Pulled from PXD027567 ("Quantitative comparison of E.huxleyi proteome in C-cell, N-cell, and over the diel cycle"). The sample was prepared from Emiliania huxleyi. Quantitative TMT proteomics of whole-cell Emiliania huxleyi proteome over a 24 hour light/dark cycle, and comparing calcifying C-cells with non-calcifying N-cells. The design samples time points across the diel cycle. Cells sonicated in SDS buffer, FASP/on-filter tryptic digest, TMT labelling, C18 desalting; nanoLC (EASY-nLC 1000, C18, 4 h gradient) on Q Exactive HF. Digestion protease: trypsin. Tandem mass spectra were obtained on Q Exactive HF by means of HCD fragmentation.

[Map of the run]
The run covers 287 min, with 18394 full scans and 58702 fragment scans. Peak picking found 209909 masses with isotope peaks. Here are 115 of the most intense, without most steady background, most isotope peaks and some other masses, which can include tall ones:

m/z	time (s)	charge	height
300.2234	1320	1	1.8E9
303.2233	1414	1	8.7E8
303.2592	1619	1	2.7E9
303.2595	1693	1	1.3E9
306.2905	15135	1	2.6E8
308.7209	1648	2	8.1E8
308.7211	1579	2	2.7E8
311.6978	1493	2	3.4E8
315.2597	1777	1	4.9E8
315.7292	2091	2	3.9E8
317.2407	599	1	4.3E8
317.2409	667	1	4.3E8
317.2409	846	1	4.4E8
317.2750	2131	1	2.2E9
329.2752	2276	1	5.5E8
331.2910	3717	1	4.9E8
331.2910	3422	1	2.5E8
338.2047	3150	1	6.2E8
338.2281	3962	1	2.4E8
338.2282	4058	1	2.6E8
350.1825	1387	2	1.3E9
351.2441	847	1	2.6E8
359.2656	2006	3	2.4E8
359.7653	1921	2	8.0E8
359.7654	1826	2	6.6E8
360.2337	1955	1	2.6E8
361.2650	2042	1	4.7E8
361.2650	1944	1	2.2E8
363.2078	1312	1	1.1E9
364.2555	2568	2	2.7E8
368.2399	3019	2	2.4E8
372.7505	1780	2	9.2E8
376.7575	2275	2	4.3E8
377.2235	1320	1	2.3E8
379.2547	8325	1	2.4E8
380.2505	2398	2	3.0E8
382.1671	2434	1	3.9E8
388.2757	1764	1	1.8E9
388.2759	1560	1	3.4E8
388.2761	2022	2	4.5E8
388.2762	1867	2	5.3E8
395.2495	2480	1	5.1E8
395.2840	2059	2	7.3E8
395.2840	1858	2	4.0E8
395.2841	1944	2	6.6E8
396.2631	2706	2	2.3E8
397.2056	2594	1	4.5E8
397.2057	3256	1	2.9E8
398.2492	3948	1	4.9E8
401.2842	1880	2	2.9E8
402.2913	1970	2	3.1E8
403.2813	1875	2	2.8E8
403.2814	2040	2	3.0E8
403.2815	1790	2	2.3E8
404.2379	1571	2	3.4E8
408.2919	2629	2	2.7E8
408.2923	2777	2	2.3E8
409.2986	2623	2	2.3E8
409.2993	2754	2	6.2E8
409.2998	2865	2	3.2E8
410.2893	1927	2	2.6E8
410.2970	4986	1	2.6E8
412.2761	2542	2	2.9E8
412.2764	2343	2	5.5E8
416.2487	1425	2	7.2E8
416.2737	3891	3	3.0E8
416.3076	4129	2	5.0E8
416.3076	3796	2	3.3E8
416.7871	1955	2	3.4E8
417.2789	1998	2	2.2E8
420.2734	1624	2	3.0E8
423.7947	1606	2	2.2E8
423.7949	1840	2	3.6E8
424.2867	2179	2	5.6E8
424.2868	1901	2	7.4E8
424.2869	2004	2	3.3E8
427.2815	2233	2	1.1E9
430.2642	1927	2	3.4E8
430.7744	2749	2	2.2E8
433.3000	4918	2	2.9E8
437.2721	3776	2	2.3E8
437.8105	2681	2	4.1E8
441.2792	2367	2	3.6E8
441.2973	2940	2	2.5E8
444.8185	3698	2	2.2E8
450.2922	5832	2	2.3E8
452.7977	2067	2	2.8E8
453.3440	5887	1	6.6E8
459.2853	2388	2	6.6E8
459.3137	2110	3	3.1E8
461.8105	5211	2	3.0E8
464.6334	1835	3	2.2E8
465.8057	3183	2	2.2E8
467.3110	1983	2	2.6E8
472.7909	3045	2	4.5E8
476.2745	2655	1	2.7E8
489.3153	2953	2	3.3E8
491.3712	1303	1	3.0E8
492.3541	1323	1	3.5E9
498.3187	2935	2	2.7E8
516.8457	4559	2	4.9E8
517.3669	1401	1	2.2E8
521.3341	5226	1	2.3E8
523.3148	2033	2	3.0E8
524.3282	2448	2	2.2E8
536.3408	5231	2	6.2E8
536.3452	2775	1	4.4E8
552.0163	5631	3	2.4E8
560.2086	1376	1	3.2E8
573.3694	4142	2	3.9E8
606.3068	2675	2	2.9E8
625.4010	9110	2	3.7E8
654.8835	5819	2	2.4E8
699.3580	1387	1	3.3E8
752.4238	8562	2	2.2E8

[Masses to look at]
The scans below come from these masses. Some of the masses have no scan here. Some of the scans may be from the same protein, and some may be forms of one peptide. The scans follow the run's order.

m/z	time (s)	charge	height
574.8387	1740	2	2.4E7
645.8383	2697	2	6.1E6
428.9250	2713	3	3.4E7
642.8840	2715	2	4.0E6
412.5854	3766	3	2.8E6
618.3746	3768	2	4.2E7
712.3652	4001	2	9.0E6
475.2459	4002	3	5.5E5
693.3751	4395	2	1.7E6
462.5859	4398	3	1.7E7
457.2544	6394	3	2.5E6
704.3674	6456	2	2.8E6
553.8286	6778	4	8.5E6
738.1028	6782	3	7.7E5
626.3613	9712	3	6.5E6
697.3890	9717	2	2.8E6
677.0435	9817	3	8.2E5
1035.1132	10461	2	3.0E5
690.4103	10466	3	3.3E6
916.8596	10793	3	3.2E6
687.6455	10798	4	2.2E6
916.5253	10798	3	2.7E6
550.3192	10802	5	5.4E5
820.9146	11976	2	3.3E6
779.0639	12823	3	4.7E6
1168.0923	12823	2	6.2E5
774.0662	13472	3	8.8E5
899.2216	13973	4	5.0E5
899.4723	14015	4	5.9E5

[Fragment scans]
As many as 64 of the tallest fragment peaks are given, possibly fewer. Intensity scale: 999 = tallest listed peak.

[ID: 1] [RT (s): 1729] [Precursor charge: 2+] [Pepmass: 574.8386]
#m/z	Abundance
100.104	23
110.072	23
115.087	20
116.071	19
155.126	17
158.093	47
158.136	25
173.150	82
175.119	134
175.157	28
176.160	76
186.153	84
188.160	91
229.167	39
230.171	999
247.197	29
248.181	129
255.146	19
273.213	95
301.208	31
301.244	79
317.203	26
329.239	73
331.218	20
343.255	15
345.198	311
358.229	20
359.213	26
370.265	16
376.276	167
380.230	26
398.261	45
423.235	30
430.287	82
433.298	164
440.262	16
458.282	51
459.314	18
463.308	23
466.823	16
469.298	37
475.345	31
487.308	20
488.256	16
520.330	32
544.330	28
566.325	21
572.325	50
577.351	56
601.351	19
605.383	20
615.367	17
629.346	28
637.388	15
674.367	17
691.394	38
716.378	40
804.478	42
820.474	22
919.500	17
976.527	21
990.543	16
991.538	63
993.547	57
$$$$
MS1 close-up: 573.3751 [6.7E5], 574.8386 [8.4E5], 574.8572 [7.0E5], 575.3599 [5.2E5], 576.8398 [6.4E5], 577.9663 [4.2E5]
Annotated peaks: 376.276: y1+ +K(tmt), 433.298: y2+ +G, 520.330: y3+ +S, 577.351: y4+ +G, 691.394: y5+ +N, 804.478: y6+ +I, 345.198: b1+ +(tmt)-D, 458.282: b2+ +I, 572.325: b3+ +N, 629.346: b4+ +G, 716.378: b5+ +S, 674.367: y5-NH3+, 317.203: a1+, 430.287: a2+, 544.330: a3+, 601.351: a4+, 566.325: prec-NH3++, 230.171: cleaved tag
Peptide candidates:
1. (tmt)-DINGSGK(tmt) (confidence 99%)
Protein: GS catalytic domain-containing protein (EHUX00137_LOCUS23940, A0A7S3SNW3)

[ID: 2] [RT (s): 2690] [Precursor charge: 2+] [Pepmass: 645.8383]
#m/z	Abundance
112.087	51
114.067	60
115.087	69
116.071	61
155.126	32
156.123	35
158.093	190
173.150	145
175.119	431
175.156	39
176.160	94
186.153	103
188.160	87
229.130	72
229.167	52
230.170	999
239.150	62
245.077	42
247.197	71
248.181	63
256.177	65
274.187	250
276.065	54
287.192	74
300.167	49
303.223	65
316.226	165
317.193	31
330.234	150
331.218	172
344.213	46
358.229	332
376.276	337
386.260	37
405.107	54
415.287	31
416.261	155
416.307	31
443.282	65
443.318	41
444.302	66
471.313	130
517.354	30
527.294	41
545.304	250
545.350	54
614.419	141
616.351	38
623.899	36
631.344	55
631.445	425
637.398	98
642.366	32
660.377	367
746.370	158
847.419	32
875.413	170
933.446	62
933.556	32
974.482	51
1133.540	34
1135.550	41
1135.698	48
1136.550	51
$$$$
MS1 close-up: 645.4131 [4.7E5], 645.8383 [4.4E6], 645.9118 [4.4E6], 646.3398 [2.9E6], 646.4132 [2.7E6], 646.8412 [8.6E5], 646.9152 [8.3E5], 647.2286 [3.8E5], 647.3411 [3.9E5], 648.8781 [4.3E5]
Annotated peaks: 175.119: y1+ +R, 317.193: y3+ +AA, 416.261: y4+ +V, 545.304: y5+ +E, 933.446: y8+ +IC(cam)D, 358.229: b1+ +(tmt)-Q, 471.313: b2+ +I, 631.344: b3+ +C(cam), 746.370: b4+ +D, 875.413: b5+ +E, 974.482: b6+ +V, 158.093: y1-NH3+, 229.130: y2-NH3+, 300.167: y3-NH3+, 527.294: y5-H2O+, 330.234: a1+, 443.318: a2+, 847.419: a5+, 405.107: internal C(cam)DE, 112.087: imm R-NH3, 230.170: cleaved tag
Peptide candidates:
1. (tmt)-QIC(cam)DEVAAR (confidence 99%)
Protein: GS catalytic domain-containing protein (EHUX00137_LOCUS23940, A0A7S3SNW3)

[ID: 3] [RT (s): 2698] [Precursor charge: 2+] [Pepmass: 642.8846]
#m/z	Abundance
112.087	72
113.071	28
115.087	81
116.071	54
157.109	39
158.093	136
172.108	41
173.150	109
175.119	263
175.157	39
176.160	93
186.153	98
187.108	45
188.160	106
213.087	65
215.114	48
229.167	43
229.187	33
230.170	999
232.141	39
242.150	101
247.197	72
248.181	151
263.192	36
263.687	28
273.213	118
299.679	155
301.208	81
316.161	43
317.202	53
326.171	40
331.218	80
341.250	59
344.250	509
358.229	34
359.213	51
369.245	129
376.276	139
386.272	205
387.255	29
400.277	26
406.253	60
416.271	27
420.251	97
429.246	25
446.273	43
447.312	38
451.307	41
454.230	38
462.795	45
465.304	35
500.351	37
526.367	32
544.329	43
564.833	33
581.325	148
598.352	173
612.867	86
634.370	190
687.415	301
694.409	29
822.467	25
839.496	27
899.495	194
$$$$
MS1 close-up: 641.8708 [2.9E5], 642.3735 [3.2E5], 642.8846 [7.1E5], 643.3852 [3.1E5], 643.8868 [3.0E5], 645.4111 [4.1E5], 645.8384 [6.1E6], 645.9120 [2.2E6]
Annotated peaks: 175.119: y1+ +R, 232.141: y2+ +G, 446.273: y4+ +LT, 687.415: y6+ +LQ, 899.495: y8+ +PD, 386.272: b1+ +(tmt)-R, 598.352: b3+ +PD, 839.496: b5+ +LQ, 420.251: b5++, 157.109: y1-H2O+, 158.093: y1-NH3+, 215.114: y2-NH3+, 316.161: y3-NH3+, 429.246: y4-NH3+, 581.325: b3-NH3+, 694.409: b4-NH3+, 822.467: b5-NH3+, 634.370: prec-NH3++, 326.171: internal PDL, 454.230: internal PDLQ, 112.087: imm R-NH3, 230.170: cleaved tag
Peptide candidates:
1. (tmt)-RPDLQLTGR (confidence 98%)
Protein: GS catalytic domain-containing protein (EHUX00137_LOCUS23940, A0A7S3SNW3)

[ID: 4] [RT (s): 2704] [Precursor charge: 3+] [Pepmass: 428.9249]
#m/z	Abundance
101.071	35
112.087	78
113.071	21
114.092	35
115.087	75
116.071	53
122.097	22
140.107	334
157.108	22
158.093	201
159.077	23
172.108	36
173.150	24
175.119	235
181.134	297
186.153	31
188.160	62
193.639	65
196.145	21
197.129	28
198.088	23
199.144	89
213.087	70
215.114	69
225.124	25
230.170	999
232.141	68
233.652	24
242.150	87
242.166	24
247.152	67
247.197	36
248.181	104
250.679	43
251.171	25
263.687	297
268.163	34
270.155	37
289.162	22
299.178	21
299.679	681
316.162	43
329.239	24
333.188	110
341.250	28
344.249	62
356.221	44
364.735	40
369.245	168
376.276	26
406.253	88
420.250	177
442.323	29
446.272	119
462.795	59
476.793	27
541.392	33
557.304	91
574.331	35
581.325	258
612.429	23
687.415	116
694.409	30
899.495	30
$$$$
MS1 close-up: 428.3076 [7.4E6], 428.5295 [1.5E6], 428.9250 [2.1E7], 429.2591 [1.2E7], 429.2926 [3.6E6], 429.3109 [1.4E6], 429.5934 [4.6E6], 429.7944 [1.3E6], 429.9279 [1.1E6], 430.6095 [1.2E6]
The same neutral mass as scan 3, in a different charge state and at about the same time. Shared peaks include scan 3's b5++, y1+, y2+, y4+, y6+ and y8+.
Annotated peaks: 175.119: y1+ +R, 232.141: y2+ +G, 333.188: y3+ +T, 446.272: y4+ +L, 574.331: y5+ +Q, 687.415: y6+ +L, 899.495: y8+ +PD, 193.639: b1++ +(tmt)-R, 242.166: b2++ +P, 299.679: b3++ +D, 356.221: b4++ +L, 420.250: b5++ +Q, 476.793: b6++ +L, 157.108: y1-H2O+, 158.093: y1-NH3+, 215.114: y2-NH3+, 316.162: y3-NH3+, 557.304: y5-NH3+, 233.652: b2-NH3++, 581.325: b3-NH3+, 694.409: b4-NH3+, 101.071: imm Q, 112.087: imm R-NH3, 230.170: cleaved tag
Peptide candidates:
1. (tmt)-RPDLQLTGR (confidence 99%)
Protein: GS catalytic domain-containing protein (EHUX00137_LOCUS23940, A0A7S3SNW3)

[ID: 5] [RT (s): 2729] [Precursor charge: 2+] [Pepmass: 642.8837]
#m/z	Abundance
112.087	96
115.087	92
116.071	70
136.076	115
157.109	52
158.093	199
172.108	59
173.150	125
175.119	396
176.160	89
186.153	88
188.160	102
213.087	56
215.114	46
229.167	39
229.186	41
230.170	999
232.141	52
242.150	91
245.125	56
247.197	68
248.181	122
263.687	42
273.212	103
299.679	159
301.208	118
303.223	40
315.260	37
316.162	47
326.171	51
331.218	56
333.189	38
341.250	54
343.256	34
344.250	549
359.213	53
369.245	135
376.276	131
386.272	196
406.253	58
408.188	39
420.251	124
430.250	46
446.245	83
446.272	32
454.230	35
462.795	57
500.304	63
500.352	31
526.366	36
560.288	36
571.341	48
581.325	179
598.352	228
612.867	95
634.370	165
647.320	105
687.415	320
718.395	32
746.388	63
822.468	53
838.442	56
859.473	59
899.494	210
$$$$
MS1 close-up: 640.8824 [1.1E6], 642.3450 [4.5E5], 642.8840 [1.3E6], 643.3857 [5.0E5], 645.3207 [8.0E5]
The same neutral mass as scan 4, at another charge and at about the same time. The peaks in common include scan 4's b5++, y1+, y2+, y3+, y4+, y6+ and y8+.
Annotated peaks: 175.119: y1+ +R, 232.141: y2+ +G, 333.189: y3+ +T, 446.272: y4+ +L, 687.415: y6+ +LQ, 899.494: y8+ +PD, 386.272: b1+ +(tmt)-R, 598.352: b3+ +PD, 420.251: b5++ +LQ, 157.109: y1-H2O+, 158.093: y1-NH3+, 215.114: y2-NH3+, 316.162: y3-NH3+, 581.325: b3-NH3+, 822.468: b5-NH3+, 634.370: prec-NH3++, 326.171: internal PDL, 454.230: internal PDLQ, 112.087: imm R-NH3, 230.170: cleaved tag
Peptide candidates:
1. (tmt)-RPDLQLTGR (confidence 99%)
Protein: GS catalytic domain-containing protein (EHUX00137_LOCUS23940, A0A7S3SNW3)
Another precursor seems to contribute: (tmt)-TDNSVLYSR [z=2] - 446.245: b2+, 560.288: b3+, 647.320: b4+, 746.388: b5+, 838.442: y7+, 859.473: b6+

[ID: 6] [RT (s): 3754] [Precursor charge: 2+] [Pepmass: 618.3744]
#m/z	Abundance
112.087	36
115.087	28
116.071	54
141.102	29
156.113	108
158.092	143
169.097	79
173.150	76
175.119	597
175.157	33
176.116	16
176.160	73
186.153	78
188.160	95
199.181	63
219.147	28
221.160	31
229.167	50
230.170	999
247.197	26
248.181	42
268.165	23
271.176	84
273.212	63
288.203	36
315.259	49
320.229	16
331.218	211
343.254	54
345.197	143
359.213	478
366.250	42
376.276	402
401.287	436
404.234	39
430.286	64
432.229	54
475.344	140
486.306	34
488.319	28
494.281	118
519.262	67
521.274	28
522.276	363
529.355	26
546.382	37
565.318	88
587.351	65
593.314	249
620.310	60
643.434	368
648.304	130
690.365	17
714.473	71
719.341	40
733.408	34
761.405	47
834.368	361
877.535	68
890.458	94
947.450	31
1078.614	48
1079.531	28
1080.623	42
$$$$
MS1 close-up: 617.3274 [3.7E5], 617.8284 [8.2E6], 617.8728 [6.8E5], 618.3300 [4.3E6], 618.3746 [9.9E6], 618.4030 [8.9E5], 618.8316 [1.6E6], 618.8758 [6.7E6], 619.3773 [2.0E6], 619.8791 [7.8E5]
Annotated peaks: 376.276: y1+ +K(tmt), 475.344: y2+ +V, 546.382: y3+ +A, 643.434: y4+ +P, 714.473: y5+ +A, 877.535: y6+ +Y, 359.213: b1+ +(tmt)-E, 522.276: b2+ +Y, 593.314: b3+ +A, 690.365: b4+ +P, 761.405: b5+ +A, 529.355: y3-NH3+, 331.218: a1+, 494.281: a2+, 565.318: a3+, 733.408: a5+, 268.165: internal PAV, 230.170: cleaved tag
Peptide candidates:
1. (tmt)-EYAPAVK(tmt) (confidence 99%)
Protein: GS catalytic domain-containing protein (EHUX00137_LOCUS23940, A0A7S3SNW3)
Another precursor seems to contribute: (tmt)-DSSEADILR [z=2] - 175.119: y1+, 288.203: y2+, 401.287: y3+, 432.229: b2+, 519.262: b3+, 587.351: y5+, 648.304: b4+, 719.341: b5+, 834.368: b6+, 890.458: y8+, 947.450: b7+

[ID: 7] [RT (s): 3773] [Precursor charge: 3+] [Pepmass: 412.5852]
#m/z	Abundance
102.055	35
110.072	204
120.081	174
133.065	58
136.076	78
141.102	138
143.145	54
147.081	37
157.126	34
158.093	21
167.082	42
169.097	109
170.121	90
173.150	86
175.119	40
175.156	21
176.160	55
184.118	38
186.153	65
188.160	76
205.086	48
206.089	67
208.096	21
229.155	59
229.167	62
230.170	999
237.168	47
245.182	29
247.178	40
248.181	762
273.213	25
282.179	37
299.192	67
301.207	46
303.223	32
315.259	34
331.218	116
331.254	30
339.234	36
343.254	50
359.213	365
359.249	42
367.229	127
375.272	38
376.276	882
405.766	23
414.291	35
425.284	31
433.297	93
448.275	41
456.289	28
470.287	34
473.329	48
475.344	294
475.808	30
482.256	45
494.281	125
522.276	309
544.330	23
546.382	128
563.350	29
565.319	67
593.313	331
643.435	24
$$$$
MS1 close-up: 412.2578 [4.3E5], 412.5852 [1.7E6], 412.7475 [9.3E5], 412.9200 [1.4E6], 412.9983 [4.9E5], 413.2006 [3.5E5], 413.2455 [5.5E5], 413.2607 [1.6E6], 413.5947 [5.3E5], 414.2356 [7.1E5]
The same neutral mass as scan 6, in a different charge state and at about the same time. Shared peaks include that scan's b1+, b2+, b3+, y1+, y2+, y3+ and y4+.
Annotated peaks: 376.276: y1+ +K(tmt), 475.344: y2+ +V, 546.382: y3+ +A, 643.435: y4+ +P, 359.213: b1+ +(tmt)-E, 522.276: b2+ +Y, 593.313: b3+ +A, 359.249: y1-NH3+, 331.218: a1+, 494.281: a2+, 565.319: a3+, 102.055: imm E, 136.076: imm Y, 230.170: cleaved tag
Peptide candidates:
1. (tmt)-EYAPAVK(tmt) (confidence 99%)
Protein: GS catalytic domain-containing protein (EHUX00137_LOCUS23940, A0A7S3SNW3)

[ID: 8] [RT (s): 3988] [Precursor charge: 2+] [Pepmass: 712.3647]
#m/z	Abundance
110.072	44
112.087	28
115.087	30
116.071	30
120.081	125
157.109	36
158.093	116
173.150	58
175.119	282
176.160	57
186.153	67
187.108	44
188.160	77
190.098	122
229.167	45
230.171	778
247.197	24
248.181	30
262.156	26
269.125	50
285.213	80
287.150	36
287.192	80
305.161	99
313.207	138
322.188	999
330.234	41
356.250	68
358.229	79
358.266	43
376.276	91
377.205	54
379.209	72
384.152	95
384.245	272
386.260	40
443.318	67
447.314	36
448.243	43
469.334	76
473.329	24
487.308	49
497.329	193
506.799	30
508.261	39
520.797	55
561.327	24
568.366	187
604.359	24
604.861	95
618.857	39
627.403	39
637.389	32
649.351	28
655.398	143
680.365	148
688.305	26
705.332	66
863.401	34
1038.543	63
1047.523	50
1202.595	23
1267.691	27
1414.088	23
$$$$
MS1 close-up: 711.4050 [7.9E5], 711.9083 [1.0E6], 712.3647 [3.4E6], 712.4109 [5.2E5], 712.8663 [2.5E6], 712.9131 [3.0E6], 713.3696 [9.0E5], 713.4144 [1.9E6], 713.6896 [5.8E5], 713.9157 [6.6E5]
Annotated peaks: 175.119: y1+ +R, 322.188: y2+ +F, 705.332: y6+, 863.401: y8+ +AS, 1047.523: y10+ +AI, 377.205: b1+ +(tmt)-M(ox), 448.243: b2+ +A, 561.327: b3+ +I, 157.109: y1-H2O+, 158.093: y1-NH3+, 305.161: y2-NH3+, 688.305: y6-NH3+, 384.245: b2-CH4SO+, 497.329: b3-CH4SO+, 568.366: b4-CH4SO+, 655.398: b5-CH4SO+, 1038.543: b9-CH4SO+, 680.365: prec-CH4SO++, 269.125: internal PGN, 384.152: internal PGND, 112.087: imm R-NH3, 120.081: imm F, 230.171: cleaved tag
Peptide candidates:
1. (tmt)-M(ox)AIASPGNDFR (confidence 99%)
Protein: GS catalytic domain-containing protein (EHUX00137_LOCUS23940, A0A7S3SNW3)

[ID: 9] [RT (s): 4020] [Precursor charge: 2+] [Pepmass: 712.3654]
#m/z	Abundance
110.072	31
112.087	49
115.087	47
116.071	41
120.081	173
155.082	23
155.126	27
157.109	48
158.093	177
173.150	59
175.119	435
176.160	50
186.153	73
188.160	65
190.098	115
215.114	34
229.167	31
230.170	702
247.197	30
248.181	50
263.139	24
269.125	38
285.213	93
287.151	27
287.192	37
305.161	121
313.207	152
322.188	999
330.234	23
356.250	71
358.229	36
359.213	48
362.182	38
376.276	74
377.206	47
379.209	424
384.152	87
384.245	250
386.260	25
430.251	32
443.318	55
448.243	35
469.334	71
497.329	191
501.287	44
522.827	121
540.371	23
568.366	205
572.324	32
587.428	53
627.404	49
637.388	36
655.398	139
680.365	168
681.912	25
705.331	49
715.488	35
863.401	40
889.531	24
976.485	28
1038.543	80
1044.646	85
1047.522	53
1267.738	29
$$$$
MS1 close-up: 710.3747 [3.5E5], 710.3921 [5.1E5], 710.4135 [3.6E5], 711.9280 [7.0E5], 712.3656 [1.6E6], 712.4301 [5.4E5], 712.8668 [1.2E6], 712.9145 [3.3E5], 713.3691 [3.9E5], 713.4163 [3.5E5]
The same precursor as scan 8. Recurring here: that scan's b1+, b2+, y1+, y2+, y6+, y8+ and y10+.
Annotated peaks: 175.119: y1+ +R, 322.188: y2+ +F, 705.331: y6+, 863.401: y8+ +AS, 976.485: y9+ +I, 1047.522: y10+ +A, 377.206: b1+ +(tmt)-M(ox), 448.243: b2+ +A, 157.109: y1-H2O+, 158.093: y1-NH3+, 305.161: y2-NH3+, 384.245: b2-CH4SO+, 497.329: b3-CH4SO+, 568.366: b4-CH4SO+, 655.398: b5-CH4SO+, 1038.543: b9-CH4SO+, 680.365: prec-CH4SO++, 269.125: internal PGN, 384.152: internal PGND, 112.087: imm R-NH3, 120.081: imm F, 230.170: cleaved tag
Peptide candidates:
1. (tmt)-M(ox)AIASPGNDFR (confidence 99%)
Protein: GS catalytic domain-containing protein (EHUX00137_LOCUS23940, A0A7S3SNW3)

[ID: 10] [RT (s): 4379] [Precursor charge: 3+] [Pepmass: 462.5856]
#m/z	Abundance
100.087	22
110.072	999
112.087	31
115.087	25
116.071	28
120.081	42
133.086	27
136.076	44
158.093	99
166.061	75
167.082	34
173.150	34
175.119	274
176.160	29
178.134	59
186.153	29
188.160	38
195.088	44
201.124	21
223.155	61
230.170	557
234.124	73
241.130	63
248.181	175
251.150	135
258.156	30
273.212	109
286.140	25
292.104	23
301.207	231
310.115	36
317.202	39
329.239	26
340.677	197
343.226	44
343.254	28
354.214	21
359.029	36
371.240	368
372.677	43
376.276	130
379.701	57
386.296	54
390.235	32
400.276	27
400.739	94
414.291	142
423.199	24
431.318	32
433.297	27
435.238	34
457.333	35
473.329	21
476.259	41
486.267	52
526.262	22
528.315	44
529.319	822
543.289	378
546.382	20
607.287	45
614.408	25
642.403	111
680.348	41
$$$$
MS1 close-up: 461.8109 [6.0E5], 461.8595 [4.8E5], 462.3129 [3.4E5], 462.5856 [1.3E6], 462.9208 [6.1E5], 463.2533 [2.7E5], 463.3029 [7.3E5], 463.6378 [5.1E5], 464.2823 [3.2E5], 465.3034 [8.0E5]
Annotated peaks: 175.119: y1+ +R, 435.238: y3+ +LM(ox), 607.287: y5+ +GD, 372.677: y6++ +H, 301.207: b1+ +(tmt)-A, 414.291: b2+ +I, 529.319: b3+ +D, 642.403: b4+ +L, 390.235: b5++ +H, 476.259: b7++ +GD, 158.093: y1-NH3+, 258.156: y2-CH4SO+, 371.240: y3-CH4SO+, 486.267: y4-CH4SO+, 543.289: y5-CH4SO+, 680.348: y6-CH4SO+, 340.677: y6-CH4SO++, 273.212: a1+, 386.296: a2+, 614.408: a4+, 195.088: internal HG, 223.155: internal LH-CO, 251.150: internal LH, 286.140: internal GDL, 310.115: internal HGD, 423.199: internal DLHG, 110.072: imm H, 112.087: imm R-NH3, 230.170: cleaved tag
Peptide candidates:
1. (tmt)-AIDLHGDLM(ox)R (confidence 99%)
Protein: GS catalytic domain-containing protein (EHUX00137_LOCUS23940, A0A7S3SNW3)

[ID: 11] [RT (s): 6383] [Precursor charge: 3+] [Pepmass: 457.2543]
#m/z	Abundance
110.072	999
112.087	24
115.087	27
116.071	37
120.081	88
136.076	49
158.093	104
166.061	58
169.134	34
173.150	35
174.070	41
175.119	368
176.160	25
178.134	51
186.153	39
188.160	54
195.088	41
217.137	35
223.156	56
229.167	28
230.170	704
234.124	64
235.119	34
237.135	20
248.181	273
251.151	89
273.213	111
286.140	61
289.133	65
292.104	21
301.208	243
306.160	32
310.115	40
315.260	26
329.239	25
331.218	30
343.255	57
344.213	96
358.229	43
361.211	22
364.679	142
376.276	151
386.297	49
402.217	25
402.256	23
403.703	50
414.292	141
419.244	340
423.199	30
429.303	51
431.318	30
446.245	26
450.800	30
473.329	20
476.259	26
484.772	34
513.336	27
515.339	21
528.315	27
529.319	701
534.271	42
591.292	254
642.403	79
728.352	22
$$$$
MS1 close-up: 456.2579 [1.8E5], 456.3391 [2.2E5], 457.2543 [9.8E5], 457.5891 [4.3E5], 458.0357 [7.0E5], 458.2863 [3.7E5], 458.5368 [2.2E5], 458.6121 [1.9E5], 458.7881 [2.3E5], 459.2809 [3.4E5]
Compared with scan 10, the neutral mass is about 15.99 Da lighter. Shared peaks include scan 10's b1+, b2+, b3+, b4+, b7++ and y1+. Moved by the same mass, divided by the ion's charge: that scan's y3+ to 419.244, y5+ to 591.292, y6++ to 364.679.
Annotated peaks: 175.119: y1+ +R, 306.160: y2+ +M, 419.244: y3+ +L, 534.271: y4+ +D, 591.292: y5+ +G, 728.352: y6+ +H, 364.679: y6++, 301.208: b1+ +(tmt)-A, 414.292: b2+ +I, 529.319: b3+ +D, 642.403: b4+ +L, 476.259: b7++ +HGD, 158.093: y1-NH3+, 289.133: y2-NH3+, 402.217: y3-NH3+, 273.213: a1+, 386.297: a2+, 195.088: internal HG, 223.156: internal LH-CO, 251.151: internal LH, 286.140: internal GDL, 310.115: internal HGD, 423.199: internal DLHG, 110.072: imm H, 112.087: imm R-NH3, 230.170: cleaved tag
Peptide candidates:
1. (tmt)-AIDLHGDLMR (confidence 99%)
Protein: GS catalytic domain-containing protein (EHUX00137_LOCUS23940, A0A7S3SNW3)

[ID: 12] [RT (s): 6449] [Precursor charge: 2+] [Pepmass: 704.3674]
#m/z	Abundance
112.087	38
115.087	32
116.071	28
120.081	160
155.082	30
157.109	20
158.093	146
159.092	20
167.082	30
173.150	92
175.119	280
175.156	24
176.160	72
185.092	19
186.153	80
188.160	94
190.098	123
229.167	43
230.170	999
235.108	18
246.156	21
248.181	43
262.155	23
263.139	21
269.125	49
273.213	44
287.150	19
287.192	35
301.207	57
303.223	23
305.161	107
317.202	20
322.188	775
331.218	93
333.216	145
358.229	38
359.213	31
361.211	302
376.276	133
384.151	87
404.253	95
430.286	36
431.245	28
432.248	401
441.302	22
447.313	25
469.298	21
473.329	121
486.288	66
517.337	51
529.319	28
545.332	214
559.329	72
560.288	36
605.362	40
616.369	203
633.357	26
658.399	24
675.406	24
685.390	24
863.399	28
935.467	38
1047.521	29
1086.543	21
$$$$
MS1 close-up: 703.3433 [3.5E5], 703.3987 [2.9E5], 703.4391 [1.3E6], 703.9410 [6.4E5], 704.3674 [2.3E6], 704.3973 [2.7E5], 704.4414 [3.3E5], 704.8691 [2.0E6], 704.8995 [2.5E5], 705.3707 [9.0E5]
Relative to scan 8, this peptide measures about 15.99 Da lighter. Shared peaks include that scan's y1+, y2+, y8+ and y10+. Shifted by that mass: that scan's b1+ to 361.211, b2+ to 432.248, b3+ to 545.332.
Annotated peaks: 175.119: y1+ +R, 322.188: y2+ +F, 863.399: y8+, 1047.521: y10+ +AI, 361.211: b1+ +(tmt)-M, 432.248: b2+ +A, 545.332: b3+ +I, 616.369: b4+ +A, 1086.543: b9+, 157.109: y1-H2O+, 158.093: y1-NH3+, 305.161: y2-NH3+, 685.390: b5-H2O+, 333.216: a1+, 404.253: a2+, 517.337: a3+, 155.082: internal PG, 167.082: internal SP-H2O, 185.092: internal SP, 269.125: internal PGN, 384.151: internal PGND, 112.087: imm R-NH3, 120.081: imm F, 230.170: cleaved tag
Peptide candidates:
1. (tmt)-MAIASPGNDFR (confidence 99%)
Protein: GS catalytic domain-containing protein (EHUX00137_LOCUS23940, A0A7S3SNW3)

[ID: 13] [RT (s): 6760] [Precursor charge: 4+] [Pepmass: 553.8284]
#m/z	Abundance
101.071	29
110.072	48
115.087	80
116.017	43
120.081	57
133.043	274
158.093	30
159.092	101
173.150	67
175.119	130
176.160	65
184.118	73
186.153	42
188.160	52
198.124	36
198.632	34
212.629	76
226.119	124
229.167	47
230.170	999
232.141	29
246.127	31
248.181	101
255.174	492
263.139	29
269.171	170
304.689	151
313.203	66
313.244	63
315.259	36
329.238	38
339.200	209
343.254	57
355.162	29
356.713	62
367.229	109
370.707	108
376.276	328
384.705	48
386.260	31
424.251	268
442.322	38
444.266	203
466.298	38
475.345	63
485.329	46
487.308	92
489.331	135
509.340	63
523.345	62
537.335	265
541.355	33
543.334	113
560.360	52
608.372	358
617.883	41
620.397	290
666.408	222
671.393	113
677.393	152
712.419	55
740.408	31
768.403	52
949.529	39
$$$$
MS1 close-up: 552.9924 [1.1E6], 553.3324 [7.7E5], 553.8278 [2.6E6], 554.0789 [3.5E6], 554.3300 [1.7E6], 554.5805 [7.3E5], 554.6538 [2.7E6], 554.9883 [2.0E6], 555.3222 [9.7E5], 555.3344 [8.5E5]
Annotated peaks: 376.276: y1+ +K(tmt), 523.345: y2+ +F, 620.397: y3+ +P, 489.331: y4++ +K(tmt), 617.883: y6++ +QE, 666.408: y7++ +P, 367.229: b1+ +(tmt)-H, 184.118: b1++, 424.251: b2+ +G, 212.629: b2++, 537.335: b3+ +L, 269.171: b3++, 608.372: b4+ +A, 304.689: b4++, 768.403: b5+ +C(cam), 384.705: b5++, 509.340: a3+, 740.408: a5+, 339.200: internal LPQ, 355.162: internal PQE, 712.419: internal PQEK(tmt), 101.071: imm Q, 110.072: imm H, 120.081: imm F, 133.043: imm C(cam), 230.170: cleaved tag
Peptide candidates:
1. (tmt)-HGLAC(cam)LPQEK(tmt)PFK(tmt) (confidence 99%)
Protein: GS catalytic domain-containing protein (EHUX00137_LOCUS23940, A0A7S3SNW3)

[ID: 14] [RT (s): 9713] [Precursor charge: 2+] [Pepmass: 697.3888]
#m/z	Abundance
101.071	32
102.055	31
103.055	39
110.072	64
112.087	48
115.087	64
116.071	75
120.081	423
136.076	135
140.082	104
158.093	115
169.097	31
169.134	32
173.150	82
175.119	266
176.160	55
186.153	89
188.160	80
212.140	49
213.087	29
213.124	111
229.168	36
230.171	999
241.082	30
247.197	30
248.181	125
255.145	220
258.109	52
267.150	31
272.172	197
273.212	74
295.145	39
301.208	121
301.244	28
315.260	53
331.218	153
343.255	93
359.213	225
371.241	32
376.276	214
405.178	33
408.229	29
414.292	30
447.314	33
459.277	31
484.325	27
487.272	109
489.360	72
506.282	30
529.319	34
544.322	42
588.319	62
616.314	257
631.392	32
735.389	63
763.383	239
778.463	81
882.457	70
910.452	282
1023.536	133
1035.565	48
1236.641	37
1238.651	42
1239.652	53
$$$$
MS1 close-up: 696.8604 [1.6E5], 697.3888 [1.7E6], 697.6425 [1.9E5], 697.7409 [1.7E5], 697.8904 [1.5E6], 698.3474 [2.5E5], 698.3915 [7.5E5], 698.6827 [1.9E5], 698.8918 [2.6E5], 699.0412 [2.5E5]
Annotated peaks: 175.119: y1+ +R, 272.172: y2+ +P, 371.241: y3+ +V, 484.325: y4+ +L, 631.392: y5+ +F, 778.463: y6+ +F, 1035.565: y8+ +QE, 359.213: b1+ +(tmt)-E, 487.272: b2+ +Q, 616.314: b3+ +E, 763.383: b4+ +F, 910.452: b5+ +F, 1023.536: b6+ +L, 158.093: y1-NH3+, 255.145: y2-NH3+, 331.218: a1+, 459.277: a2+, 588.319: a3+, 735.389: a4+, 882.457: a5+, 258.109: internal QE, 267.150: internal FF-CO, 295.145: internal FF, 405.178: internal QEF, 408.229: internal FFL, 101.071: imm Q, 102.055: imm E, 112.087: imm R-NH3, 120.081: imm F, 230.171: cleaved tag
Peptide candidates:
1. (tmt)-EQEFFLVPR (confidence 99%)
Protein: GS catalytic domain-containing protein (EHUX00137_LOCUS23940, A0A7S3SNW3)

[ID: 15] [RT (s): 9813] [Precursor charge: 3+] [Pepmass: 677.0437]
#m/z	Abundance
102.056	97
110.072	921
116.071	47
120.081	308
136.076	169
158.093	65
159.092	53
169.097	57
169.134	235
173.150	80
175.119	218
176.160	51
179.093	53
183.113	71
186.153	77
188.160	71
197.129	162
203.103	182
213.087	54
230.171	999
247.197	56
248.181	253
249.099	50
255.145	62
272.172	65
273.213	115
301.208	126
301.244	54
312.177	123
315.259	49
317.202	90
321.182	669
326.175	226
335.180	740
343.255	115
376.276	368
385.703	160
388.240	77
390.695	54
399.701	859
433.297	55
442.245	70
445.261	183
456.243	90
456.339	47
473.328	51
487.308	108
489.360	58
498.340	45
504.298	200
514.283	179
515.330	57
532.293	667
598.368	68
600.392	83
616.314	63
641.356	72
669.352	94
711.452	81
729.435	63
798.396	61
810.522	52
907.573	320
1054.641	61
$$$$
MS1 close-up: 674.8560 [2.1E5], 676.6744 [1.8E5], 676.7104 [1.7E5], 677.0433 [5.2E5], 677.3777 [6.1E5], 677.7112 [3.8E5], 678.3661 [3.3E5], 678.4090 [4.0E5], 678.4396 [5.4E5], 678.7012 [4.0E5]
Annotated peaks: 175.119: y1+ +R, 515.330: y5+, 301.208: b1+ +(tmt)-A, 388.240: b2+ +S, 445.261: b3+ +G, 532.293: b4+ +S, 669.352: b5+ +H, 335.180: b5++, 798.396: b6+ +E, 399.701: b6++, 456.243: b7++ +I, 158.093: y1-NH3+, 598.368: y6-CH4SO+, 711.452: y7-CH4SO+, 810.522: y8-CH4SO+, 907.573: y9-CH4SO+, 1054.641: y10-CH4SO+, 514.283: b4-H2O+, 326.175: b5-H2O++, 390.695: b6-H2O++, 273.213: a1+, 504.298: a4+, 641.356: a5+, 169.134: internal PV-CO, 197.129: internal PV, 102.056: imm E, 110.072: imm H, 120.081: imm F, 230.171: cleaved tag
Peptide candidates:
1. (tmt)-ASGSHEIFPVLM(ox)AGIVR (confidence 99%)
Protein: GS catalytic domain-containing protein (EHUX00137_LOCUS23940, A0A7S3SNW3)

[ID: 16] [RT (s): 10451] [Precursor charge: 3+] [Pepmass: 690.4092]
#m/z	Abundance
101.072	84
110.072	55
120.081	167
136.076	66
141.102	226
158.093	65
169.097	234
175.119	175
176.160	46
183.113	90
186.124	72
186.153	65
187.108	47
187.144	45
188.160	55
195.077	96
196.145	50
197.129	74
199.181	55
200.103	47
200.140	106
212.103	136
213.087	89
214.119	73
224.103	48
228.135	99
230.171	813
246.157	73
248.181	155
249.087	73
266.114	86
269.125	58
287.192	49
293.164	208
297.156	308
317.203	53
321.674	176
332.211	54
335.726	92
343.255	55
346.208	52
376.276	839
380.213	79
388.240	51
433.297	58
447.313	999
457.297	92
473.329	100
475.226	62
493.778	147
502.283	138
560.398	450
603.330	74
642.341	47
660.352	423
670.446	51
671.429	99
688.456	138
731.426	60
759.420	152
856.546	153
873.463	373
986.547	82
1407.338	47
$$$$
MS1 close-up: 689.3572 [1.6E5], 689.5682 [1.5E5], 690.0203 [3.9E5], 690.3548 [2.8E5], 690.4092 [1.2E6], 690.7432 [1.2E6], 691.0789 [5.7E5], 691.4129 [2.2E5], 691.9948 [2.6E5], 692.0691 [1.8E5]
Annotated peaks: 376.276: y1+ +K(tmt), 447.313: y2+ +A, 560.398: y3+ +L, 688.456: y4+ +Q, 856.546: y6+ +PA, 287.192: b1+ +(tmt)-G, 388.240: b2+ +T, 502.283: b3+ +N, 603.330: b4+ +T, 660.352: b5+ +G, 759.420: b6+ +V, 873.463: b7+ +N, 986.547: b8+ +L, 670.446: y4-H2O+, 671.429: y4-NH3+, 642.341: b5-H2O+, 731.426: a6+, 141.102: internal PA-CO, 169.097: internal PA, 186.124: internal VN-CO, 200.103: internal AQ, 200.140: internal NL-CO, 212.103: internal NP, 214.119: internal VN, 228.135: internal NL, 297.156: internal PAQ, 101.072: imm Q, 230.171: cleaved tag
Peptide candidates:
1. (tmt)-GTNTGVNLLNPAQLAK(tmt) (confidence 99%)
Protein: GS catalytic domain-containing protein (EHUX00137_LOCUS23940, A0A7S3SNW3)

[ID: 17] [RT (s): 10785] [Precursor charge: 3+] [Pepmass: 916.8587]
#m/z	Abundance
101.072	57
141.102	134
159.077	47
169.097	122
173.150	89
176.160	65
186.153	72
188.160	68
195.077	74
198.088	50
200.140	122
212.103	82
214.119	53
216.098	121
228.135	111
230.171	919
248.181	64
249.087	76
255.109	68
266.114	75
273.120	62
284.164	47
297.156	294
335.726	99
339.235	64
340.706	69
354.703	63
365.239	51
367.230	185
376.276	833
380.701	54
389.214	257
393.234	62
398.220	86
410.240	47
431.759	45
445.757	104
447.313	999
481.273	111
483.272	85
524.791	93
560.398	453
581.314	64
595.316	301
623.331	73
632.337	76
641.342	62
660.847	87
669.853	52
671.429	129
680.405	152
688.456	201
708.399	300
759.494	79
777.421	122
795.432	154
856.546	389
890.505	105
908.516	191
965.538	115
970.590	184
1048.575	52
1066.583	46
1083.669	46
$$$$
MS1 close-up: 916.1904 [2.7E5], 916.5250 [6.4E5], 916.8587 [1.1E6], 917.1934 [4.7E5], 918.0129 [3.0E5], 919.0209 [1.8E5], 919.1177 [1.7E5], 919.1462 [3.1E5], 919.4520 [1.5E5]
Annotated peaks: 376.276: y1+ +K(tmt), 447.313: y2+ +A, 560.398: y3+ +L, 688.456: y4+ +Q, 759.494: y5+ +A, 856.546: y6+ +P, 970.590: y7+ +N, 1083.669: y8+ +L, 367.230: b1+ +(tmt)-H, 481.273: b2+ +N, 595.316: b3+ +N, 708.399: b4+ +I, 354.703: b4++, 795.432: b5+ +S, 398.220: b5++, 908.516: b6+ +L, 965.538: b7+ +G, 483.272: b7++, 1066.583: b8+ +T, 641.342: b10++ +NT, 669.853: b11++ +G, 671.429: y4-NH3+, 777.421: b5-H2O+, 389.214: b5-H2O++, 890.505: b6-H2O+, 445.757: b6-H2O++, 1048.575: b8-H2O+, 524.791: b8-H2O++, 632.337: b10-H2O++, 660.847: b11-H2O++, 339.235: a1+, 680.405: a4+, 141.102: internal PA-CO, 159.077: internal GT, 169.097: internal PA, 198.088: internal TN-H2O, 200.140: internal NI-CO, 212.103: internal NP, 214.119: internal VN, 216.098: internal TN, 228.135: internal NI, 255.109: internal GTN-H2O, 273.120: internal GTN, 297.156: internal PAQ, 410.240: internal PAQL, 101.072: imm Q, 230.171: cleaved tag
Peptide candidates:
1. (tmt)-HNNISLGTNTGVNLLNPAQLAK(tmt) selected as M+1 (confidence 98%)
Protein: GS catalytic domain-containing protein (EHUX00137_LOCUS23940, A0A7S3SNW3)

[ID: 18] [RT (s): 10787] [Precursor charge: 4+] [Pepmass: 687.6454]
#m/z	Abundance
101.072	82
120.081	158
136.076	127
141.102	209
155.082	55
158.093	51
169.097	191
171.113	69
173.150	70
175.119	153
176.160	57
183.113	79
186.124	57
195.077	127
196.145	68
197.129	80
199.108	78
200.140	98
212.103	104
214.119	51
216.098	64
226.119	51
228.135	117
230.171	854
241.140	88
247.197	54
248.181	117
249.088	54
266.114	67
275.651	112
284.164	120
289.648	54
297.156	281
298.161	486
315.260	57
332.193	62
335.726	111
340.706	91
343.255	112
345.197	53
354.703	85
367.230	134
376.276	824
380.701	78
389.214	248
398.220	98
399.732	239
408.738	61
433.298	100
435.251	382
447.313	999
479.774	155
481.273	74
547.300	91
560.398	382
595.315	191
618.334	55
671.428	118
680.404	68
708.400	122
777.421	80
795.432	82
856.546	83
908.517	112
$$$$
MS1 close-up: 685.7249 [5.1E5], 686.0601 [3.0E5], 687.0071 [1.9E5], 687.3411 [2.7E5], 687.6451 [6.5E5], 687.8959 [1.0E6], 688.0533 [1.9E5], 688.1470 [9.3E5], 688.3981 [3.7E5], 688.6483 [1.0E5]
Relative to scan 16, the neutral mass is about 678.35 Da heavier. Shared peaks include scan 16's y1+, y2+, y3+ and y6+.
Annotated peaks: 376.276: y1+ +K(tmt), 447.313: y2+ +A, 560.398: y3+ +L, 856.546: y6+ +PAQ, 367.230: b1+ +(tmt)-H, 481.273: b2+ +N, 241.140: b2++, 595.315: b3+ +N, 298.161: b3++, 708.400: b4+ +I, 354.703: b4++, 795.432: b5+ +S, 398.220: b5++, 908.517: b6+ +L, 671.428: y4-NH3+, 289.648: b3-NH3++, 777.421: b5-H2O+, 389.214: b5-H2O++, 680.404: a4+, 141.102: internal PA-CO, 169.097: internal PA, 171.113: internal LG, 186.124: internal VN-CO, 200.140: internal NI-CO, 212.103: internal NP, 214.119: internal VN, 216.098: internal TN, 228.135: internal NI, 297.156: internal PAQ, 101.072: imm Q, 230.171: cleaved tag
Peptide candidates:
1. (tmt)-HNNISLGTNTGVNLLNPAQLAK(tmt) (confidence 90%)
Protein: GS catalytic domain-containing protein (EHUX00137_LOCUS23940, A0A7S3SNW3)

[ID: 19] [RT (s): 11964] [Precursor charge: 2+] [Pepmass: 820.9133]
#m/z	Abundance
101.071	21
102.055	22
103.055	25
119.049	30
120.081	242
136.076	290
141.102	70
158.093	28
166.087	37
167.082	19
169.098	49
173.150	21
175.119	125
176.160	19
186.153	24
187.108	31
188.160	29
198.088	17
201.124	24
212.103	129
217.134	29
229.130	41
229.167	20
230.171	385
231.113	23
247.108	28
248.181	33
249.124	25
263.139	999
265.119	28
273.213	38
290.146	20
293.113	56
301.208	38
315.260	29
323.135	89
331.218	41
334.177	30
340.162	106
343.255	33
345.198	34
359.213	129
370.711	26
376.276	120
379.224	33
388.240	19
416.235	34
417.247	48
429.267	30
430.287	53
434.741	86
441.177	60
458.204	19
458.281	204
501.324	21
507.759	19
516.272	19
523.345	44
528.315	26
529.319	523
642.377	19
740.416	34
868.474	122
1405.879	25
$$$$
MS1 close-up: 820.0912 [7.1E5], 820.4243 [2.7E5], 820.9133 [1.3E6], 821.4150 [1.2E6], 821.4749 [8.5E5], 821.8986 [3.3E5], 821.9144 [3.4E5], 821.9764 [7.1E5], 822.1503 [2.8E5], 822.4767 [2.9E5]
Annotated peaks: 166.087: y1+ +F, 263.139: y2+ +P, 334.177: y3+ +A, 359.213: b1+ +(tmt)-E, 458.281: b2+ +V, 529.319: b3+ +A, 740.416: b5+ +PN, 868.474: b6+ +Q, 331.218: a1+, 430.287: a2+, 501.324: a3+, 141.102: internal AP-CO, 169.098: internal AP, 212.103: internal PN, 265.119: internal YE-CO, 293.113: internal YE, 340.162: internal PNQ, 101.071: imm Q, 102.055: imm E, 120.081: imm F, 136.076: imm Y, 230.171: cleaved tag
Peptide candidates:
1. (tmt)-EVAPNQYEFAPF (confidence 99%)
Protein: GS catalytic domain-containing protein (EHUX00137_LOCUS23940, A0A7S3SNW3)

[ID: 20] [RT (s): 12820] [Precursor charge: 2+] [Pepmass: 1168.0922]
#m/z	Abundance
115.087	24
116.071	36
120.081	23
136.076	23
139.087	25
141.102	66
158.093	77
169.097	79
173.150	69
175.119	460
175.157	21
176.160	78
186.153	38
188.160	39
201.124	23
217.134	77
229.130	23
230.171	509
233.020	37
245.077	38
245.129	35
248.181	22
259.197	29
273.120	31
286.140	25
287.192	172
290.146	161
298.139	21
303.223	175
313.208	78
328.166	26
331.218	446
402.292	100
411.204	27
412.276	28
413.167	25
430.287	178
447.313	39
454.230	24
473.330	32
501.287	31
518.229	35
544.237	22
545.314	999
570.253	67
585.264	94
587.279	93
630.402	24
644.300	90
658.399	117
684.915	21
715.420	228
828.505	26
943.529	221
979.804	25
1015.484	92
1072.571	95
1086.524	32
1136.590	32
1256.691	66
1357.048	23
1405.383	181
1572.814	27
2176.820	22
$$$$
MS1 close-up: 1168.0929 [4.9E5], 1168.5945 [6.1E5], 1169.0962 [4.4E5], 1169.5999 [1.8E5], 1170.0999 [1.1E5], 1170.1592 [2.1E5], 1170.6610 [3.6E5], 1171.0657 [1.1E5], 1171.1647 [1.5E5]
Annotated peaks: 175.119: y1+ +R, 290.146: y2+ +D, 587.279: y5+ +PAE, 331.218: b1+ +(tmt)-T, 430.287: b2+ +V, 545.314: b3+ +D, 658.399: b4+ +L, 715.420: b5+ +G, 828.505: b6+ +L, 943.529: b7+ +D, 1072.571: b8+ +E, 1256.691: b10+ +IA, 158.093: y1-NH3+, 273.120: y2-NH3+, 570.253: y5-NH3+, 1015.484: y9-CH4SO+, 1086.524: y10-CH4SO+, 412.276: b2-H2O+, 303.223: a1+, 402.292: a2+, 630.402: a4+, 141.102: internal AP-CO, 169.097: internal AP, 217.134: internal PF-CO, 245.077: internal DE, 245.129: internal PF, 286.140: internal DLG, 298.139: internal PAE, 413.167: internal PAED, 120.081: imm F, 230.171: cleaved tag
Peptide candidates:
1. (tmt)-TVDLGLDEIAPFTM(ox)PAEDR (confidence 99%)
Protein: GS catalytic domain-containing protein (EHUX00137_LOCUS23940, A0A7S3SNW3)

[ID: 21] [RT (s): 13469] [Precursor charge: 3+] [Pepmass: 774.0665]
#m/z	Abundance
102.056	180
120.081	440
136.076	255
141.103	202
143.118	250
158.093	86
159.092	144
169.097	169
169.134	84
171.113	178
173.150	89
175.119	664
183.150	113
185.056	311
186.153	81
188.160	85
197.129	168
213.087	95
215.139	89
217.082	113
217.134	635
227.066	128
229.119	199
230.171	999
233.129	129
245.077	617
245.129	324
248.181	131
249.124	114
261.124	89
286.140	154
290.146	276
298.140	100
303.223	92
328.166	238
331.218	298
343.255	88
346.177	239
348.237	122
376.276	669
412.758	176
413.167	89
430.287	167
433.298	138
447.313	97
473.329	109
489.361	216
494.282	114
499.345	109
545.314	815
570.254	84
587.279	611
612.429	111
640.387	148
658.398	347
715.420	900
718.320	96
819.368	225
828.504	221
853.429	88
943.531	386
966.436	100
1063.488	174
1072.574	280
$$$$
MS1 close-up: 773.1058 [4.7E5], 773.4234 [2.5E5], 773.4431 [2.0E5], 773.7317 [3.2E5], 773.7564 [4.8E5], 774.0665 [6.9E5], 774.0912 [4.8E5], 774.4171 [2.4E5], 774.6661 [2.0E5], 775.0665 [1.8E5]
Annotated peaks: 175.119: y1+ +R, 290.146: y2+ +D, 587.279: y5+ +PAE, 718.320: y6+ +M, 819.368: y7+ +T, 966.436: y8+ +F, 1063.488: y9+ +P, 331.218: b1+ +(tmt)-T, 430.287: b2+ +V, 545.314: b3+ +D, 658.398: b4+ +L, 715.420: b5+ +G, 828.504: b6+ +L, 943.531: b7+ +D, 1072.574: b8+ +E, 158.093: y1-NH3+, 570.254: y5-NH3+, 640.387: b4-H2O+, 303.223: a1+, 141.103: internal AP-CO, 143.118: internal LG-CO, 169.097: internal AP, 171.113: internal LG, 217.082: internal DE-CO, 217.134: internal PF-CO, 227.066: internal DE-H2O, 229.119: internal DL, 245.077: internal DE, 245.129: internal PF, 249.124: internal FT, 286.140: internal DLG, 298.140: internal PAE, 328.166: internal PFT-H2O, 346.177: internal PFT, 413.167: internal PAED, 102.056: imm E, 120.081: imm F, 230.171: cleaved tag
Peptide candidates:
1. (tmt)-TVDLGLDEIAPFTMPAEDR selected as M+1 (confidence 99%)
Protein: GS catalytic domain-containing protein (EHUX00137_LOCUS23940, A0A7S3SNW3)

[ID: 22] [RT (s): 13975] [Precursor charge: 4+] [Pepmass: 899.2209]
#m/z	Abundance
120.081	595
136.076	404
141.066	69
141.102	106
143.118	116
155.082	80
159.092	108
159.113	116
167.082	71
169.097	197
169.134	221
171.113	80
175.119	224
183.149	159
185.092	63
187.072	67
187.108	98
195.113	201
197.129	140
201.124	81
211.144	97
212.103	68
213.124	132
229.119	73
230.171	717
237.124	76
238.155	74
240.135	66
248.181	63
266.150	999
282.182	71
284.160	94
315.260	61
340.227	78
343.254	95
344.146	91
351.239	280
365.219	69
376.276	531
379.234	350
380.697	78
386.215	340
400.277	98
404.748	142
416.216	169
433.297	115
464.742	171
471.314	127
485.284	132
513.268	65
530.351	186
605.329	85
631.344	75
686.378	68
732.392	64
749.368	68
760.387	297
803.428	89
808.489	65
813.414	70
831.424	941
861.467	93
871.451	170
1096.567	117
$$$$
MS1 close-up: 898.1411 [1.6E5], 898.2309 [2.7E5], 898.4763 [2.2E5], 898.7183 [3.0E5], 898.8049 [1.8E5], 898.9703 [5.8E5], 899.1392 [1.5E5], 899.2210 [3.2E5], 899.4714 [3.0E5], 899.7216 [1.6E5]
Annotated peaks: 376.276: y1+ +K(tmt), 340.227: y3++ +FR, 808.489: y4+ +E, 404.748: y4++, 686.378: y9++, 343.254: b1+ +(tmt)-L, 400.277: b2+ +G, 471.314: b3+ +A, 631.344: b4+ +C(cam), 760.387: b5+ +E, 831.424: b6+ +A, 1096.567: b9+ +PPA, 813.414: b6-H2O+, 315.260: a1+, 732.392: a5+, 803.428: a6+, 266.150: internal APP, 282.182: internal PAI, 379.234: internal PPAI, 120.081: imm F, 136.076: imm Y, 230.171: cleaved tag
Peptide candidates:
1. (tmt)-LGAC(cam)EAPPAIISTYLGETM(ox)TAYLDEFRK(tmt) selected as M+2 (confidence 90%)
Protein: GS catalytic domain-containing protein (EHUX00137_LOCUS23940, A0A7S3SNW3)

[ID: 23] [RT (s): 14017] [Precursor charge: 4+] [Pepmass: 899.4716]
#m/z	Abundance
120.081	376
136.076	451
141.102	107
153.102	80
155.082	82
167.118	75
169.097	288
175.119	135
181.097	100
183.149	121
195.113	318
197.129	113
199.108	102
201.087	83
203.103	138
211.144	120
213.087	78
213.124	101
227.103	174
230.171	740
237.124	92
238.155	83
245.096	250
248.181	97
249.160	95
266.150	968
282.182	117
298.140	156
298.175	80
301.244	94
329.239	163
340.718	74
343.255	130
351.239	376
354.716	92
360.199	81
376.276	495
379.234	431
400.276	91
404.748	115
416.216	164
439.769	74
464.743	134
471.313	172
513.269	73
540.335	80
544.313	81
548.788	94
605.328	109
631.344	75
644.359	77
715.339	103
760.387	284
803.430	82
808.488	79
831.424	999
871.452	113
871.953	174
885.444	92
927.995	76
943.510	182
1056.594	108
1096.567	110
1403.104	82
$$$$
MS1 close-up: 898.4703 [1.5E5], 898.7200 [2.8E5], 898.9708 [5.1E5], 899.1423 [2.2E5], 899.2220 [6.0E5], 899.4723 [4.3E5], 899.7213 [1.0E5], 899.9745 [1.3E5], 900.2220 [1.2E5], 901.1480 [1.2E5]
Annotated peaks: 376.276: y1+ +K(tmt), 808.488: y4+ +EFR, 404.748: y4++, 343.255: b1+ +(tmt)-L, 400.276: b2+ +G, 471.313: b3+ +A, 631.344: b4+ +C(cam), 760.387: b5+ +E, 831.424: b6+ +A, 1096.567: b9+ +PPA, 803.430: a6+, 266.150: internal APP, 282.182: internal PAI, 298.140: internal EAP, 379.234: internal PPAI, 120.081: imm F, 136.076: imm Y, 230.171: cleaved tag
Peptide candidates:
1. (tmt)-LGAC(cam)EAPPAIISTYLGETM(ox)TAYLDEFRK(tmt) selected as M+3 (confidence 90%)
Protein: GS catalytic domain-containing protein (EHUX00137_LOCUS23940, A0A7S3SNW3)

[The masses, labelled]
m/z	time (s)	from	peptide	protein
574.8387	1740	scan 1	(tmt)-DINGSGK(tmt)	GS catalytic domain-containing protein (A0A7S3SNW3)
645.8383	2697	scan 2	(tmt)-QIC(cam)DEVAAR	GS catalytic domain-containing protein (A0A7S3SNW3)
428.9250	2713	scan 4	(tmt)-RPDLQLTGR	GS catalytic domain-containing protein (A0A7S3SNW3)
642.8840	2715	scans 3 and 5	(tmt)-RPDLQLTGR	GS catalytic domain-containing protein (A0A7S3SNW3)
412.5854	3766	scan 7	(tmt)-EYAPAVK(tmt)	GS catalytic domain-containing protein (A0A7S3SNW3)
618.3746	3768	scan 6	(tmt)-EYAPAVK(tmt)	GS catalytic domain-containing protein (A0A7S3SNW3)
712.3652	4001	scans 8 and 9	(tmt)-M(ox)AIASPGNDFR	GS catalytic domain-containing protein (A0A7S3SNW3)
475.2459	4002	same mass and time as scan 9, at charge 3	(tmt)-M(ox)AIASPGNDFR	GS catalytic domain-containing protein (A0A7S3SNW3)
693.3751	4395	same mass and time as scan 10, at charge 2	(tmt)-AIDLHGDLM(ox)R	GS catalytic domain-containing protein (A0A7S3SNW3)
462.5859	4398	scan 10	(tmt)-AIDLHGDLM(ox)R	GS catalytic domain-containing protein (A0A7S3SNW3)
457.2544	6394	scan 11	(tmt)-AIDLHGDLMR	GS catalytic domain-containing protein (A0A7S3SNW3)
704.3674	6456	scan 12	(tmt)-MAIASPGNDFR	GS catalytic domain-containing protein (A0A7S3SNW3)
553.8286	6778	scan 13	(tmt)-HGLAC(cam)LPQEK(tmt)PFK(tmt)	GS catalytic domain-containing protein (A0A7S3SNW3)
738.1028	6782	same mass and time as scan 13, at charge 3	(tmt)-HGLAC(cam)LPQEK(tmt)PFK(tmt)	GS catalytic domain-containing protein (A0A7S3SNW3)
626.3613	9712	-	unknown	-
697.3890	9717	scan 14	(tmt)-EQEFFLVPR	GS catalytic domain-containing protein (A0A7S3SNW3)
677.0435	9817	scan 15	(tmt)-ASGSHEIFPVLM(ox)AGIVR	GS catalytic domain-containing protein (A0A7S3SNW3)
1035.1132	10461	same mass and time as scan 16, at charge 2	(tmt)-GTNTGVNLLNPAQLAK(tmt)	GS catalytic domain-containing protein (A0A7S3SNW3)
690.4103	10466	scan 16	(tmt)-GTNTGVNLLNPAQLAK(tmt)	GS catalytic domain-containing protein (A0A7S3SNW3)
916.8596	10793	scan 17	(tmt)-HNNISLGTNTGVNLLNPAQLAK(tmt) selected as M+1	GS catalytic domain-containing protein (A0A7S3SNW3)
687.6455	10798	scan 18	(tmt)-HNNISLGTNTGVNLLNPAQLAK(tmt)	GS catalytic domain-containing protein (A0A7S3SNW3)
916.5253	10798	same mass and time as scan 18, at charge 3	(tmt)-HNNISLGTNTGVNLLNPAQLAK(tmt)	GS catalytic domain-containing protein (A0A7S3SNW3)
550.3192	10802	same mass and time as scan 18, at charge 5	(tmt)-HNNISLGTNTGVNLLNPAQLAK(tmt)	GS catalytic domain-containing protein (A0A7S3SNW3)
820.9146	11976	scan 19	(tmt)-EVAPNQYEFAPF	GS catalytic domain-containing protein (A0A7S3SNW3)
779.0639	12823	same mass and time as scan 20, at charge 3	(tmt)-TVDLGLDEIAPFTM(ox)PAEDR	GS catalytic domain-containing protein (A0A7S3SNW3)
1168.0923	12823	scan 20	(tmt)-TVDLGLDEIAPFTM(ox)PAEDR	GS catalytic domain-containing protein (A0A7S3SNW3)
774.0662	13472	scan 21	(tmt)-TVDLGLDEIAPFTMPAEDR selected as M+1	GS catalytic domain-containing protein (A0A7S3SNW3)
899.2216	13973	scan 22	(tmt)-LGAC(cam)EAPPAIISTYLGETM(ox)TAYLDEFRK(tmt) selected as M+2	GS catalytic domain-containing protein (A0A7S3SNW3)
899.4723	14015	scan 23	(tmt)-LGAC(cam)EAPPAIISTYLGETM(ox)TAYLDEFRK(tmt) selected as M+3	GS catalytic domain-containing protein (A0A7S3SNW3)

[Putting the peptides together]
- Scans 1, 2, 3, 4, 5, 6, 7, 8, 9, 10, 11, 12, 13, 14, 15, 16, 17, 18, 19, 20, 21, 22 and 23: 14 peptides of GS catalytic domain-containing protein (EHUX00137_LOCUS23940, A0A7S3SNW3). These scans cover residues 235-243, 249-257, 306-317, 333-449 and 455-480 of its 722 residues.